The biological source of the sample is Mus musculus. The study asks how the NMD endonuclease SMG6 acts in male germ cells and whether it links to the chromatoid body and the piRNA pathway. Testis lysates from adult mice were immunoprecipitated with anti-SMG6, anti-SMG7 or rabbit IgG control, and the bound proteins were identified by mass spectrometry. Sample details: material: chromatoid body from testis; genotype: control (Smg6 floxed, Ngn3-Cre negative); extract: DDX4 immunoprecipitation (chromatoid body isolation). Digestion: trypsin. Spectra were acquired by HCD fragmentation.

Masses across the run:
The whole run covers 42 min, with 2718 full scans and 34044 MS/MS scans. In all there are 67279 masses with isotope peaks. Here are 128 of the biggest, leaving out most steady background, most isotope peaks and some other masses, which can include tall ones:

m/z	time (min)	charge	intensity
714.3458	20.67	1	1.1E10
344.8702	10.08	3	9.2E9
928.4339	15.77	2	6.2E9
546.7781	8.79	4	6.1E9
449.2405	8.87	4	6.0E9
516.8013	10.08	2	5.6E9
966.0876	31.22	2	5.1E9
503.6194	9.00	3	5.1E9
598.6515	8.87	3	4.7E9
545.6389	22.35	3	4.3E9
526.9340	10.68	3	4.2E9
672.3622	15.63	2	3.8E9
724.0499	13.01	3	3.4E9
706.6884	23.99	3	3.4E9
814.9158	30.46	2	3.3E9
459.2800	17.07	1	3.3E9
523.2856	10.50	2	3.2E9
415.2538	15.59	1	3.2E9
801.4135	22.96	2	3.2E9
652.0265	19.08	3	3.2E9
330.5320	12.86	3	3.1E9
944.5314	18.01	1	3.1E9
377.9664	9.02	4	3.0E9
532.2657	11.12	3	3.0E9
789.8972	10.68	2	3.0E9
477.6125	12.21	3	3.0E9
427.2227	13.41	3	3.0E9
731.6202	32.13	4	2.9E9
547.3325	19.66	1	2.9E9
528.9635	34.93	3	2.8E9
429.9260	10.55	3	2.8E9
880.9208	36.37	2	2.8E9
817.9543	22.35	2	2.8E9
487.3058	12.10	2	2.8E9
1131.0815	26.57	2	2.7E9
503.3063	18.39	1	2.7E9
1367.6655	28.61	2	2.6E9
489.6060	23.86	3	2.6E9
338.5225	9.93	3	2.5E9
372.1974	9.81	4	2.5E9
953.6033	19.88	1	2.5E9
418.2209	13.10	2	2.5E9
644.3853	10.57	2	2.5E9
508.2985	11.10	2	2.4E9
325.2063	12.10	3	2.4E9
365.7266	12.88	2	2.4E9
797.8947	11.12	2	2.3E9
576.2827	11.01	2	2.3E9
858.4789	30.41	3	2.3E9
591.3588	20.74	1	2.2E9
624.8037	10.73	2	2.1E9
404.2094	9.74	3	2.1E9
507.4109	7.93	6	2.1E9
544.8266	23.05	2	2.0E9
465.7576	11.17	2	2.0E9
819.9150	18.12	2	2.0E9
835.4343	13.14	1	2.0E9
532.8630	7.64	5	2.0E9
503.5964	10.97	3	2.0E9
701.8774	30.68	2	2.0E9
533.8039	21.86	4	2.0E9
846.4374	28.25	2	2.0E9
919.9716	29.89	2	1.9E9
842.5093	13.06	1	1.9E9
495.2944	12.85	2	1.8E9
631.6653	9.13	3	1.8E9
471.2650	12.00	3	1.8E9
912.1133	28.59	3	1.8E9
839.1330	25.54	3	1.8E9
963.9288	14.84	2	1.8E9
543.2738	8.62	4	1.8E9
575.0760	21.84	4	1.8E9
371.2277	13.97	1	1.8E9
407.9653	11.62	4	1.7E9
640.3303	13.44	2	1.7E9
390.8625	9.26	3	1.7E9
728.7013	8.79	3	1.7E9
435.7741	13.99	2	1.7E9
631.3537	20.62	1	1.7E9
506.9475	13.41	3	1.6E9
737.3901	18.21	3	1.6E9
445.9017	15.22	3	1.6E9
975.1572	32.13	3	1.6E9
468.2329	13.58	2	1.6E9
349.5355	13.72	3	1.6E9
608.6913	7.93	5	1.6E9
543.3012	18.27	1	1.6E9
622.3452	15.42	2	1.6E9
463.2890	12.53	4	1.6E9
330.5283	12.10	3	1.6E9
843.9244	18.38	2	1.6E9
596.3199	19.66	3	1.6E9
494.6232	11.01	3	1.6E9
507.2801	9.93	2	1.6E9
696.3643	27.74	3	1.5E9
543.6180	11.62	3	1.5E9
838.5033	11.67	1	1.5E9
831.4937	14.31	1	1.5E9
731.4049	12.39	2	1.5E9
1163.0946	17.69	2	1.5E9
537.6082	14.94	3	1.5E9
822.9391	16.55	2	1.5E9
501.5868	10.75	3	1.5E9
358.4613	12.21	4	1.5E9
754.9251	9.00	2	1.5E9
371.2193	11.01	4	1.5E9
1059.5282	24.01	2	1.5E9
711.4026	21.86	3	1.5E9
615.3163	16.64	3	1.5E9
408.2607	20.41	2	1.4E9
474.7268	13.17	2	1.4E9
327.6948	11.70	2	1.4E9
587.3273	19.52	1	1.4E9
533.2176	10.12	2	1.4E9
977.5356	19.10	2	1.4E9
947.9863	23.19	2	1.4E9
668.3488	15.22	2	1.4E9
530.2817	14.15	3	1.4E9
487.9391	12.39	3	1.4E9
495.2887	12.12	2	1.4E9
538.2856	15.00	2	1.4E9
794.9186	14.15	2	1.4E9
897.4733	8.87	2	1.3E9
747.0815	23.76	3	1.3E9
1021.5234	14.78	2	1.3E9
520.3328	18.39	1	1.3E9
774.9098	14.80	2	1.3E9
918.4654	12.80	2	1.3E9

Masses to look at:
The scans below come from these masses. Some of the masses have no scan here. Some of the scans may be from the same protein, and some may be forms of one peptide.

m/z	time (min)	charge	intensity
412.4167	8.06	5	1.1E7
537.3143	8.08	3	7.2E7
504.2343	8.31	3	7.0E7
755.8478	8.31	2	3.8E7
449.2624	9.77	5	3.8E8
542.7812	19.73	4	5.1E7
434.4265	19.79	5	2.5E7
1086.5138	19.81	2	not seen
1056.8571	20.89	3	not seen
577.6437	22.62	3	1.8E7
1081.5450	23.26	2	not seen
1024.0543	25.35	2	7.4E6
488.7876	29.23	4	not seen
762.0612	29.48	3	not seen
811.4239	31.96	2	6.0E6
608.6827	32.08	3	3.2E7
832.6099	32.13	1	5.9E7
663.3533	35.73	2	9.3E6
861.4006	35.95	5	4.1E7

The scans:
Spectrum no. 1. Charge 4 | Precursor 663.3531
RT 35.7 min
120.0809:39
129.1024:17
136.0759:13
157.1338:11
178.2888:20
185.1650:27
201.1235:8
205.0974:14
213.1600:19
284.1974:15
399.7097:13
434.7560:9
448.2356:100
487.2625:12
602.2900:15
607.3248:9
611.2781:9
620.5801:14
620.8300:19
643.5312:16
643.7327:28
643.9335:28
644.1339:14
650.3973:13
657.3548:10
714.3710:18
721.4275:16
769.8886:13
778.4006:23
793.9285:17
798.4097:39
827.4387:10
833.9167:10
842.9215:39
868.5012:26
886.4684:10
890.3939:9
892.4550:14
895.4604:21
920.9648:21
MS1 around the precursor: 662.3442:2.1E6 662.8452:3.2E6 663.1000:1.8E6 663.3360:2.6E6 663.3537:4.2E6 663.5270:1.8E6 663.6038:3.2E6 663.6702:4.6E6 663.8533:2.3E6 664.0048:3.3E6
Leading candidate: LVALLDTLDRWIDETPPVDQPSR isolated at M+1 (90%)
Protein: Serine/threonine-protein phosphatase 2A activator (Ptpa, P58389)
Fragment assignments:
185.1650 a2
213.1600 b2
284.1974 b3
399.7097 y7^2+
448.2356 y8^2+
487.2625 y4
602.2900 y5
798.4097 y7
827.4387 b14^2+
895.4604 y8

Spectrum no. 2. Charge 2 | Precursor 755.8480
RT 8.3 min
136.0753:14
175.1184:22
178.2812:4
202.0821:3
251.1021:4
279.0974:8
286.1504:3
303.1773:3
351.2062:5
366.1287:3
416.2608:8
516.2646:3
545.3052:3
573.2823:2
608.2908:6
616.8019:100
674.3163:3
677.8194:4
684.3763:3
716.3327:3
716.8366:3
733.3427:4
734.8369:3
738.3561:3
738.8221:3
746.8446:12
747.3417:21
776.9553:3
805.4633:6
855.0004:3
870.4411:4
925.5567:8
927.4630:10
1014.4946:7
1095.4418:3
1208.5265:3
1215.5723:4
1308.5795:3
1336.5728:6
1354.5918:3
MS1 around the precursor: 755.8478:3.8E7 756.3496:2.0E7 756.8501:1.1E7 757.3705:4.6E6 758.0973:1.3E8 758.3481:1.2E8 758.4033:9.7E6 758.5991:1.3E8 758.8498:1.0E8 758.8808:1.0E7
Leading candidate: YDSNSGGEREIQR (99%)
Protein: 26S proteasome regulatory subunit 4 (Psmc1, P62192)
Fragment assignments:
136.0753 immonium Y
175.1184 y1
202.0821 int SN
251.1021 a2
279.0974 b2
286.1504 y2-NH3
303.1773 y2
366.1287 b3
416.2608 y3
516.2646 y9^2+
545.3052 y4
573.2823 y10^2+
608.2908 y11-NH3^2+
616.8019 y11^2+
674.3163 y12^2+
684.3763 y5-NH3
746.8446 p-H2O^2+
747.3417 p-NH3^2+
870.4411 y7-NH3
927.4630 y8-NH3
1014.4946 y9-NH3
1095.4418 b10
1208.5265 b11
1215.5723 y11-NH3
1308.5795 a12
1336.5728 b12

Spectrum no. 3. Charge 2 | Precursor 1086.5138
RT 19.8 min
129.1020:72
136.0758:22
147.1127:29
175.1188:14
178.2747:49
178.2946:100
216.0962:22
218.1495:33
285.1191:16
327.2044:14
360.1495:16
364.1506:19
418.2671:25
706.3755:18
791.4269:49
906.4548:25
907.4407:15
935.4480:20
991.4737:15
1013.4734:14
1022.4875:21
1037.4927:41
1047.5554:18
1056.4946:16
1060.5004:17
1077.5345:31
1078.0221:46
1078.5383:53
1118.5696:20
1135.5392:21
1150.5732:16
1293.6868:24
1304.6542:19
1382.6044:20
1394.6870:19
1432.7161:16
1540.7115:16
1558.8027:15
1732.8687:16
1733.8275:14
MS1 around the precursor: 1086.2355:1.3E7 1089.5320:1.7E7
Leading candidate: SSQGASNFDKLMDGTSQSLAK (90%)
Protein: Wings apart-like protein homolog (Wapl, Q65Z40)
Fragment assignments:
129.1020 y1-H2O
147.1127 y1
216.0962 int GAS
218.1495 y2
285.1191 b3-H2O
360.1495 b4
418.2671 y4
791.4269 y8
906.4548 y9
935.4480 y18^2+
1013.4734 b20^2+
1037.4927 y10
1135.5392 b11
1150.5732 y11

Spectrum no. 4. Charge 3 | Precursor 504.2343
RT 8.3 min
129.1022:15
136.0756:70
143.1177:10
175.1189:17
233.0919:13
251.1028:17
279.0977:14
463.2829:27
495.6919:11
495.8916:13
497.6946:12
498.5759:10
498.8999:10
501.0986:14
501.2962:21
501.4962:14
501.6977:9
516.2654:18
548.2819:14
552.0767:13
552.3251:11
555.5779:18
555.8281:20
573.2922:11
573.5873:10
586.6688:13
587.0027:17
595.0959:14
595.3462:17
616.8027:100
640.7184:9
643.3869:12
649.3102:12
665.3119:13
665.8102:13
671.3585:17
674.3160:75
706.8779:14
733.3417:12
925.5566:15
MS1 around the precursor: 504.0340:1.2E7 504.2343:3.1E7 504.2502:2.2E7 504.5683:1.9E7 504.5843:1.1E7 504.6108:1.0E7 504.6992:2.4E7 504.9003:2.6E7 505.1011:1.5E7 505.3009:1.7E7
Same neutral mass as scan 2, at another charge and at about the same time. The peaks in common include scan 2's b2, y1, y9^2+, y10^2+, y11^2+ and y12^2+.
Leading candidate: YDSNSGGEREIQR (90%)
Protein: 26S proteasome regulatory subunit 4 (Psmc1, P62192)
Fragment assignments:
136.0756 immonium Y
175.1189 y1
251.1028 a2
279.0977 b2
516.2654 y9^2+
573.2922 y10^2+
616.8027 y11^2+
665.3119 y12-H2O^2+
665.8102 y12-H2O^2+ isotope
674.3160 y12^2+

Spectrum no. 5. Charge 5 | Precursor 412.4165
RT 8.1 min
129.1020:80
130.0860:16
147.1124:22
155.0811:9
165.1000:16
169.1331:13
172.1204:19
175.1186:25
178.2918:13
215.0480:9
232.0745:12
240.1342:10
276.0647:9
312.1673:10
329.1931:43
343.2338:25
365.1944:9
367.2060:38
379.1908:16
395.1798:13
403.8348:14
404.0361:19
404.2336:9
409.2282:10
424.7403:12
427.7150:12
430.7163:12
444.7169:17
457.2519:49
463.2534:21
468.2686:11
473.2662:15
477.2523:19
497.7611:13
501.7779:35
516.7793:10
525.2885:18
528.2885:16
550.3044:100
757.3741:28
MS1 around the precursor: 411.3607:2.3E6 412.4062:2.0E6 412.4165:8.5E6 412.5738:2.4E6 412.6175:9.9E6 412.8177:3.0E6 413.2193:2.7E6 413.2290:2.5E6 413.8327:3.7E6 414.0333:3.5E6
Leading candidate: AC[+57.0215]DQKEKVPGPDRPHPVK (90%)
Protein: Scaffold attachment factor B2 (Safb2, Q80YR5)
Fragment assignments:
129.1020 y1-H2O
130.0860 y1-NH3
147.1124 y1
172.1204 y3^2+
232.0745 b2
343.2338 y3
367.2060 y10^3+
424.7403 y7^2+
473.2662 y8^2+
501.7779 y9^2+
550.3044 y10^2+

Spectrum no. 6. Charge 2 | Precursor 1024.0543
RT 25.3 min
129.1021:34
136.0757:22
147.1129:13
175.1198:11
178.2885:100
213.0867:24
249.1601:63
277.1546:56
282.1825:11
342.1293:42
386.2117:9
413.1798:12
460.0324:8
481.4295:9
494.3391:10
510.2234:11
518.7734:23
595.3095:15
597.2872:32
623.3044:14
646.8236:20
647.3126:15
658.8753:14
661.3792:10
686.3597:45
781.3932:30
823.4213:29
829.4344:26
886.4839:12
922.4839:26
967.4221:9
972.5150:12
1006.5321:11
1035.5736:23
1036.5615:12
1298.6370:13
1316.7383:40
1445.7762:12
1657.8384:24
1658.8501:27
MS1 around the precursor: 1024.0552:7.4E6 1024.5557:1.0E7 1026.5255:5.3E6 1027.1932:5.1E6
Leading candidate: YILPDEPAIIVHPNWAAK (99%)
Protein: Cell division cycle and apoptosis regulator protein 1 (Ccar1, Q8CH18)
Fragment assignments:
129.1021 y1-H2O
136.0757 immonium Y
147.1129 y1
213.0867 int PD
249.1601 a2
277.1546 b2
282.1825 int PAI
342.1293 int PDE
623.3044 int PDEPAI
658.8753 y12^2+
686.3597 y6
823.4213 y7
829.4344 y15^2+
922.4839 y8
1035.5736 y9
1316.7383 y12
1445.7762 y13
1657.8384 y15
1658.8501 y15 isotope

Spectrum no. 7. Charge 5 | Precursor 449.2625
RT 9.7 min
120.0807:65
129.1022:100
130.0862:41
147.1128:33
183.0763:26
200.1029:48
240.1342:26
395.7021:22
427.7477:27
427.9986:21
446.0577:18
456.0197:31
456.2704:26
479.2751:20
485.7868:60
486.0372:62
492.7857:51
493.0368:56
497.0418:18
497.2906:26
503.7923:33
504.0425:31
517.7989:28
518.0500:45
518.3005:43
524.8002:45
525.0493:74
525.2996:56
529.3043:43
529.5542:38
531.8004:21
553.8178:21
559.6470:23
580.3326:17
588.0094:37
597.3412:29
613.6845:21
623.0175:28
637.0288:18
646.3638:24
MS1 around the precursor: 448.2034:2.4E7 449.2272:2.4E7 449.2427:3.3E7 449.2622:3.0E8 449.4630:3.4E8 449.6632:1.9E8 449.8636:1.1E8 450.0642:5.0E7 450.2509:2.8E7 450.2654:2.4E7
Leading candidate: unassigned

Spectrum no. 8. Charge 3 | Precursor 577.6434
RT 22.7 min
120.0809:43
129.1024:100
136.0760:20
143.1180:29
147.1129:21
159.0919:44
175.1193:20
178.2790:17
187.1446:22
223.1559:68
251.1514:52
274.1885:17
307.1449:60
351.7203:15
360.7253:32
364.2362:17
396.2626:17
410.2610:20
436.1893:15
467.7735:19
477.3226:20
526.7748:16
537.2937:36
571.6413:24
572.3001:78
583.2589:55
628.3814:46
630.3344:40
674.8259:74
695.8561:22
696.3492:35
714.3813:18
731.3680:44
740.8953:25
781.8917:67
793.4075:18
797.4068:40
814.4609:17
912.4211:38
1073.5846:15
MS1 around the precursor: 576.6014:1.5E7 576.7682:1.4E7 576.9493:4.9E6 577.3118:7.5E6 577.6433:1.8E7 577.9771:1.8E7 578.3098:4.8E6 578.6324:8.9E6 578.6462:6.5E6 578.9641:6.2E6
Leading candidate: HILLKDVDTIFEC[+57.0215]K (99%)
Protein: Zinc finger protein 800 (Znf800, Q0VEE6)
Fragment assignments:
120.0809 immonium F
129.1024 y1-H2O
147.1129 y1
223.1559 a2
251.1514 b2
307.1449 y2
351.7203 b6-H2O^2+
360.7253 b6^2+
364.2362 b3
410.2610 b7^2+
436.1893 y3
467.7735 b8^2+
477.3226 b4
571.6413 p-H2O^3+
583.2589 y4
696.3492 y5
740.8953 y12^2+
912.4211 y7

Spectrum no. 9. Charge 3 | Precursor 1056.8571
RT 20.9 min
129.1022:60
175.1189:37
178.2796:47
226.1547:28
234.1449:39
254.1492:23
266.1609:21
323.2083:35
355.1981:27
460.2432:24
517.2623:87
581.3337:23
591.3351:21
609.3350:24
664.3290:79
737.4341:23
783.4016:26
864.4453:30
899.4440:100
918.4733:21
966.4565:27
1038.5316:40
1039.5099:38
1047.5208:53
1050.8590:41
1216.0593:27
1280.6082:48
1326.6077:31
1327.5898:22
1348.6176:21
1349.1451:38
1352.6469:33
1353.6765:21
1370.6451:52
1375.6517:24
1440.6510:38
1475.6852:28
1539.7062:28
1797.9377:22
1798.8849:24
Leading candidate: GTITVHKTDSSNEPPKTFTFDTVFGPESK isolated at M+1 (90%)
Protein: Kinesin-like protein KIF3A (Kif3a, P28741)
Fragment assignments:
129.1022 y1-H2O
226.1547 int PK
234.1449 y2
254.1492 b3-H2O
266.1609 int HK
323.2083 int PPK
355.1981 b4-H2O
460.2432 y4
517.2623 y5
591.3351 b6-H2O
609.3350 b6
664.3290 y6
737.4341 b7
864.4453 y8
899.4440 y16^2+
1050.8590 p-NH3^3+
1216.0593 y22^2+
1352.6469 b13-H2O
1370.6451 b13
1475.6852 y13
1797.9377 y16

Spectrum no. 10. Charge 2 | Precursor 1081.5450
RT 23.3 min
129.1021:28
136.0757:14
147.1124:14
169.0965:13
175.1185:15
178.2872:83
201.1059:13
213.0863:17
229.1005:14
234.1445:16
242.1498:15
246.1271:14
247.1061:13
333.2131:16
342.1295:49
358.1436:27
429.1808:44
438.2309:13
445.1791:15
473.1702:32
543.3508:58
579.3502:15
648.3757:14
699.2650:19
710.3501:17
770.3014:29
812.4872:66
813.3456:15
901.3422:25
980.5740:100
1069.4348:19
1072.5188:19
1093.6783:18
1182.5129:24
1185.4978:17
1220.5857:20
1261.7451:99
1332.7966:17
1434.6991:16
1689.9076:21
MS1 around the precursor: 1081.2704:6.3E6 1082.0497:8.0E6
Leading candidate: MPDEPMEAPALPAPTAPIVSK (98%)
Protein: Bromodomain-containing protein 3 (Brd3, Q8K2F0)
Fragment assignments:
129.1021 y1-H2O
147.1124 y1
169.0965 int AP
201.1059 a2
213.0863 int PD
229.1005 b2
234.1445 y2
333.2131 y3
342.1295 int PDE
358.1436 int EPM
429.1808 int PMEA
438.2309 int PAPTA
473.1702 b4
543.3508 y5
579.3502 int PTAPIV
699.2650 int PDEPME
812.4872 y8
901.3422 b8
980.5740 y10
1069.4348 b10
1182.5129 b11
1261.7451 y13
1332.7966 y14
1689.9076 y17

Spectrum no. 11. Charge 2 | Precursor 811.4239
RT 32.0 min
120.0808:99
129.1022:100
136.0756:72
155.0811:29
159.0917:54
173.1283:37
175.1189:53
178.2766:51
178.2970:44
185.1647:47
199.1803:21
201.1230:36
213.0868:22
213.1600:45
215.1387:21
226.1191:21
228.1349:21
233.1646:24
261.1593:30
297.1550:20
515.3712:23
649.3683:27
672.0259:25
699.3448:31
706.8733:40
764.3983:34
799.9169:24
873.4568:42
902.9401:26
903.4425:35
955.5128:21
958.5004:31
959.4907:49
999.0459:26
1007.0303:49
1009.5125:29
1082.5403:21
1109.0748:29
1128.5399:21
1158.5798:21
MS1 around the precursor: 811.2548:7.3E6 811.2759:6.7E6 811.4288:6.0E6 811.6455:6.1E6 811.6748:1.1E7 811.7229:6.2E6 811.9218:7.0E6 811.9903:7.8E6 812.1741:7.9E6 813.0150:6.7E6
Leading candidate: KADTTTPTTSAITASR (60%)
Protein: Bromodomain-containing protein 3 (Brd3, Q8K2F0), if the peptide is right
Fragment assignments:
175.1189 y1
297.1550 b3-H2O

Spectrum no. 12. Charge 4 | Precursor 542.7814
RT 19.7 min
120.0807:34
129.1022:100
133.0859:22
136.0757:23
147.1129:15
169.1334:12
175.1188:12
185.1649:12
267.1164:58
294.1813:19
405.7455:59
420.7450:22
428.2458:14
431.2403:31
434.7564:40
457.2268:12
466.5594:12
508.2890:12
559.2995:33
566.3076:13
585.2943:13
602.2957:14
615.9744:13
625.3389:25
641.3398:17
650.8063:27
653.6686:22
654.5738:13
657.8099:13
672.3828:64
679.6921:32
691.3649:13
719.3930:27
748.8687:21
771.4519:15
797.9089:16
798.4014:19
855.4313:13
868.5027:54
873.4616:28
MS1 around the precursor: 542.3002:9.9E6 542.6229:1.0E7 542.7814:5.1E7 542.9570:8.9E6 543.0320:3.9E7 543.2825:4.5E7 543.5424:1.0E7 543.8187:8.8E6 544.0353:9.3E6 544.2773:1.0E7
Leading candidate: MYKAEC[+57.0215]LEKFPVIQHFK (99%)
Protein: Serine/threonine-protein phosphatase 2A activator (Ptpa, P58389)
Fragment assignments:
120.0807 immonium F
129.1022 y1-H2O
136.0757 immonium Y
147.1129 y1
267.1164 a2
294.1813 y2
431.2403 y3
434.7564 y7^2+
466.5594 b11^3+
508.2890 y8^2+
559.2995 y4
625.3389 y15^3+
650.8063 b10^2+
672.3828 y5
679.6921 y16^3+
748.8687 b12^2+
771.4519 y6
868.5027 y7
873.4616 y14^2+

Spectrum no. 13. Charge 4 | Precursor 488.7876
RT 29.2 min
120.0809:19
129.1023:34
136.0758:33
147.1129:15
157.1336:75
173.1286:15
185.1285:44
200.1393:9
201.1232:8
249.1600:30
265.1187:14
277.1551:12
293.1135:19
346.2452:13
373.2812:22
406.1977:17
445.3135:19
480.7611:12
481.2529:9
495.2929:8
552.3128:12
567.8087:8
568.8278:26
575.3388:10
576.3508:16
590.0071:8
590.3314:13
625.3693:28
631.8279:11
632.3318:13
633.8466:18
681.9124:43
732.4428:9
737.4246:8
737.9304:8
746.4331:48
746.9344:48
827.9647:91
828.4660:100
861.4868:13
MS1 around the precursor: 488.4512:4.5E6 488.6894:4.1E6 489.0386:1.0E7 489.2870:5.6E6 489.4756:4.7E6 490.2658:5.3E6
Leading candidate: IAIYELLFKEGVMVAKK (99%)
Protein: Small ribosomal subunit protein eS10 (Rps10, P63325)
Fragment assignments:
120.0809 immonium F
129.1023 y1-H2O
136.0758 immonium Y
147.1129 y1
157.1336 a2
185.1285 b2
200.1393 int AK
249.1600 int IY-CO
265.1187 int YE-CO
277.1551 int IY
293.1135 int YE
346.2452 y3
406.1977 int IYE
445.3135 y4
495.2929 y9^2+
552.3128 y14^3+
568.8278 y10^2+
576.3508 y5
590.0071 y15^3+
625.3693 y11^2+
681.9124 y12^2+
732.4428 y7
737.4246 y13-H2O^2+
737.9304 y13-H2O^2+ isotope
746.4331 y13^2+
746.9344 y13^2+ isotope
827.9647 y14^2+
828.4660 y14^2+ isotope
861.4868 y8

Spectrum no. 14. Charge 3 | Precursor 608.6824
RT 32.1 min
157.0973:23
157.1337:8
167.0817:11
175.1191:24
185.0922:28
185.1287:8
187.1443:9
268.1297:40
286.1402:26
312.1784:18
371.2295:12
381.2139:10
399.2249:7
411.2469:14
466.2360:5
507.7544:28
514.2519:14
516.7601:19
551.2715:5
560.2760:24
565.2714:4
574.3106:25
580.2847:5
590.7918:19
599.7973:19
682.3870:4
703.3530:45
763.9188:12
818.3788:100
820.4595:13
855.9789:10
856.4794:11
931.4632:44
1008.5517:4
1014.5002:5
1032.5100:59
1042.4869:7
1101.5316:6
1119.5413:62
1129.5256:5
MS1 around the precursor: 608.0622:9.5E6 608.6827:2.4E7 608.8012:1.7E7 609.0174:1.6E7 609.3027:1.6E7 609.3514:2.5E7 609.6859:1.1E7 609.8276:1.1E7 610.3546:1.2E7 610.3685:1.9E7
Relative to scan 13, this peptide measures about 128.10 Da lighter. Recurring here: that scan's b2. Shifted by that mass, divided by the ion's charge: scan 13's y13^2+ to 682.3870 (y12^2+ here), y14^2+ to 763.9188 (y13^2+ here).
Leading candidate: IAIYELLFKEGVMVAK (90%)
Protein: Small ribosomal subunit protein eS10 (Rps10, P63325)
Fragment assignments:
157.1337 a2
185.1287 b2
682.3870 y12^2+
763.9188 y13^2+
820.4595 y14^2+
855.9789 y15^2+
856.4794 y15^2+ isotope
1008.5517 y9

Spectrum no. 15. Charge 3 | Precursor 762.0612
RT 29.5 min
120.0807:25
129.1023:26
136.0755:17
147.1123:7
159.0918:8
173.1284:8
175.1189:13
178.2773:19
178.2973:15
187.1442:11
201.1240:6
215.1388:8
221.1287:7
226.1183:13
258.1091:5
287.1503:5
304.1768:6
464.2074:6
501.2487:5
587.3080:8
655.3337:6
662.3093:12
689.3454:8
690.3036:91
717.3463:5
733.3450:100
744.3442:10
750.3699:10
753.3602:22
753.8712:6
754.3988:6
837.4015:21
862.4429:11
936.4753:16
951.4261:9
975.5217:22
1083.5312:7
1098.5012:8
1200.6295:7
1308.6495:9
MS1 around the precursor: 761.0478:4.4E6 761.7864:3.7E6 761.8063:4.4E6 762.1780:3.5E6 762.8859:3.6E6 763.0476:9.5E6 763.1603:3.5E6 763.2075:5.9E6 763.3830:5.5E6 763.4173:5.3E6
Leading candidate: TFNLRTELPQFVSYFQHR isolated at M+1 (90%)
Protein: Tubulin--tyrosine ligase-like protein 12 (Ttll12, Q3UDE2)
Fragment assignments:
120.0807 immonium F
136.0755 immonium Y
175.1189 y1
221.1287 a2
226.1183 int PQ
587.3080 y4
733.3450 y5-NH3
750.3699 y5
837.4015 y6
862.4429 b7
936.4753 y7
975.5217 b8
1083.5312 y8
1200.6295 b10
1308.6495 y10

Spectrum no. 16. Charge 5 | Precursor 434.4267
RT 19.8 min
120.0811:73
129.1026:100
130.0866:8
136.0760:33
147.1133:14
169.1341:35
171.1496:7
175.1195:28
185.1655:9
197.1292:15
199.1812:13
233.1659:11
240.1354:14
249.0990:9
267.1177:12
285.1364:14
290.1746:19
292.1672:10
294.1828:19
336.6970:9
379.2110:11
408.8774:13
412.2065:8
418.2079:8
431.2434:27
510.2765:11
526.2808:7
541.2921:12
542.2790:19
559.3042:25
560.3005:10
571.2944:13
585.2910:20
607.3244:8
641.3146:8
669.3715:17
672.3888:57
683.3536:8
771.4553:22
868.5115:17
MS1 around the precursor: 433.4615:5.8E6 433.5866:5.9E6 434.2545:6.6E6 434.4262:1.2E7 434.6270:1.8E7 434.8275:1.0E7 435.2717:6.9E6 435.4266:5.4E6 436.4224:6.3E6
The same neutral mass as scan 12, at another charge and at about the same time. The peaks in common include scan 12's y1, y2, y3, y4, y5, y6 and y7.
Leading candidate: MYKAEC[+57.0215]LEKFPVIQHFK (90%)
Protein: Serine/threonine-protein phosphatase 2A activator (Ptpa, P58389)
Fragment assignments:
120.0811 immonium F
129.1026 y1-H2O
130.0866 y1-NH3
136.0760 immonium Y
147.1133 y1
169.1341 int PV-CO
197.1292 int PV
267.1177 a2
285.1364 int HF
290.1746 y7^3+
292.1672 int YK
294.1828 y2
336.6970 y5^2+
379.2110 int IQH
431.2434 y3
526.2808 int IQHF
541.2921 y4-H2O
542.2790 y4-NH3
559.3042 y4
672.3888 y5
771.4553 y6
868.5115 y7

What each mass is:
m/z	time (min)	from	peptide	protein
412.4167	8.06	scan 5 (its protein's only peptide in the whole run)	AC[+57.0215]DQKEKVPGPDRPHPVK	Safb2 (rests on one peptide)
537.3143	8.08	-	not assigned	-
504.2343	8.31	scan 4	YDSNSGGEREIQR	Psmc1
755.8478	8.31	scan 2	YDSNSGGEREIQR	Psmc1
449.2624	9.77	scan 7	not assigned	-
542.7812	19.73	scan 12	MYKAEC[+57.0215]LEKFPVIQHFK	Ptpa
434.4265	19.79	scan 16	MYKAEC[+57.0215]LEKFPVIQHFK	Ptpa
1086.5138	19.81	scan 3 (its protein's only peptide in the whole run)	SSQGASNFDKLMDGTSQSLAK	Wapl (rests on one peptide)
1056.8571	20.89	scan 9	GTITVHKTDSSNEPPKTFTFDTVFGPESK isolated at M+1	Kif3a
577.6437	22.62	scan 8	HILLKDVDTIFEC[+57.0215]K	Znf800
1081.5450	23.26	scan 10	MPDEPMEAPALPAPTAPIVSK	Brd3
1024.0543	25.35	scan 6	YILPDEPAIIVHPNWAAK	Ccar1
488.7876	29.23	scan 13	IAIYELLFKEGVMVAKK	Rps10
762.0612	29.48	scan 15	TFNLRTELPQFVSYFQHR isolated at M+1	Ttll12
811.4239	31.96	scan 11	KADTTTPTTSAITASR (uncertain)	Brd3, if the peptide is right
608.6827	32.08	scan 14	IAIYELLFKEGVMVAK	Rps10
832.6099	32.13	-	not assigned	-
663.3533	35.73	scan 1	LVALLDTLDRWIDETPPVDQPSR isolated at M+1	Ptpa
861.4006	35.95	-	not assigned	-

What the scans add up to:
- Scans 1, 12 and 16: 2 peptides of Serine/threonine-protein phosphatase 2A activator (Ptpa, P58389). These scans cover residues 77-99 and 294-310 of its 323 residues.
- Scans 13 and 14: 2 peptides of Small ribosomal subunit protein eS10 (Rps10, P63325). These scans cover residues 9-25 of its 165 residues.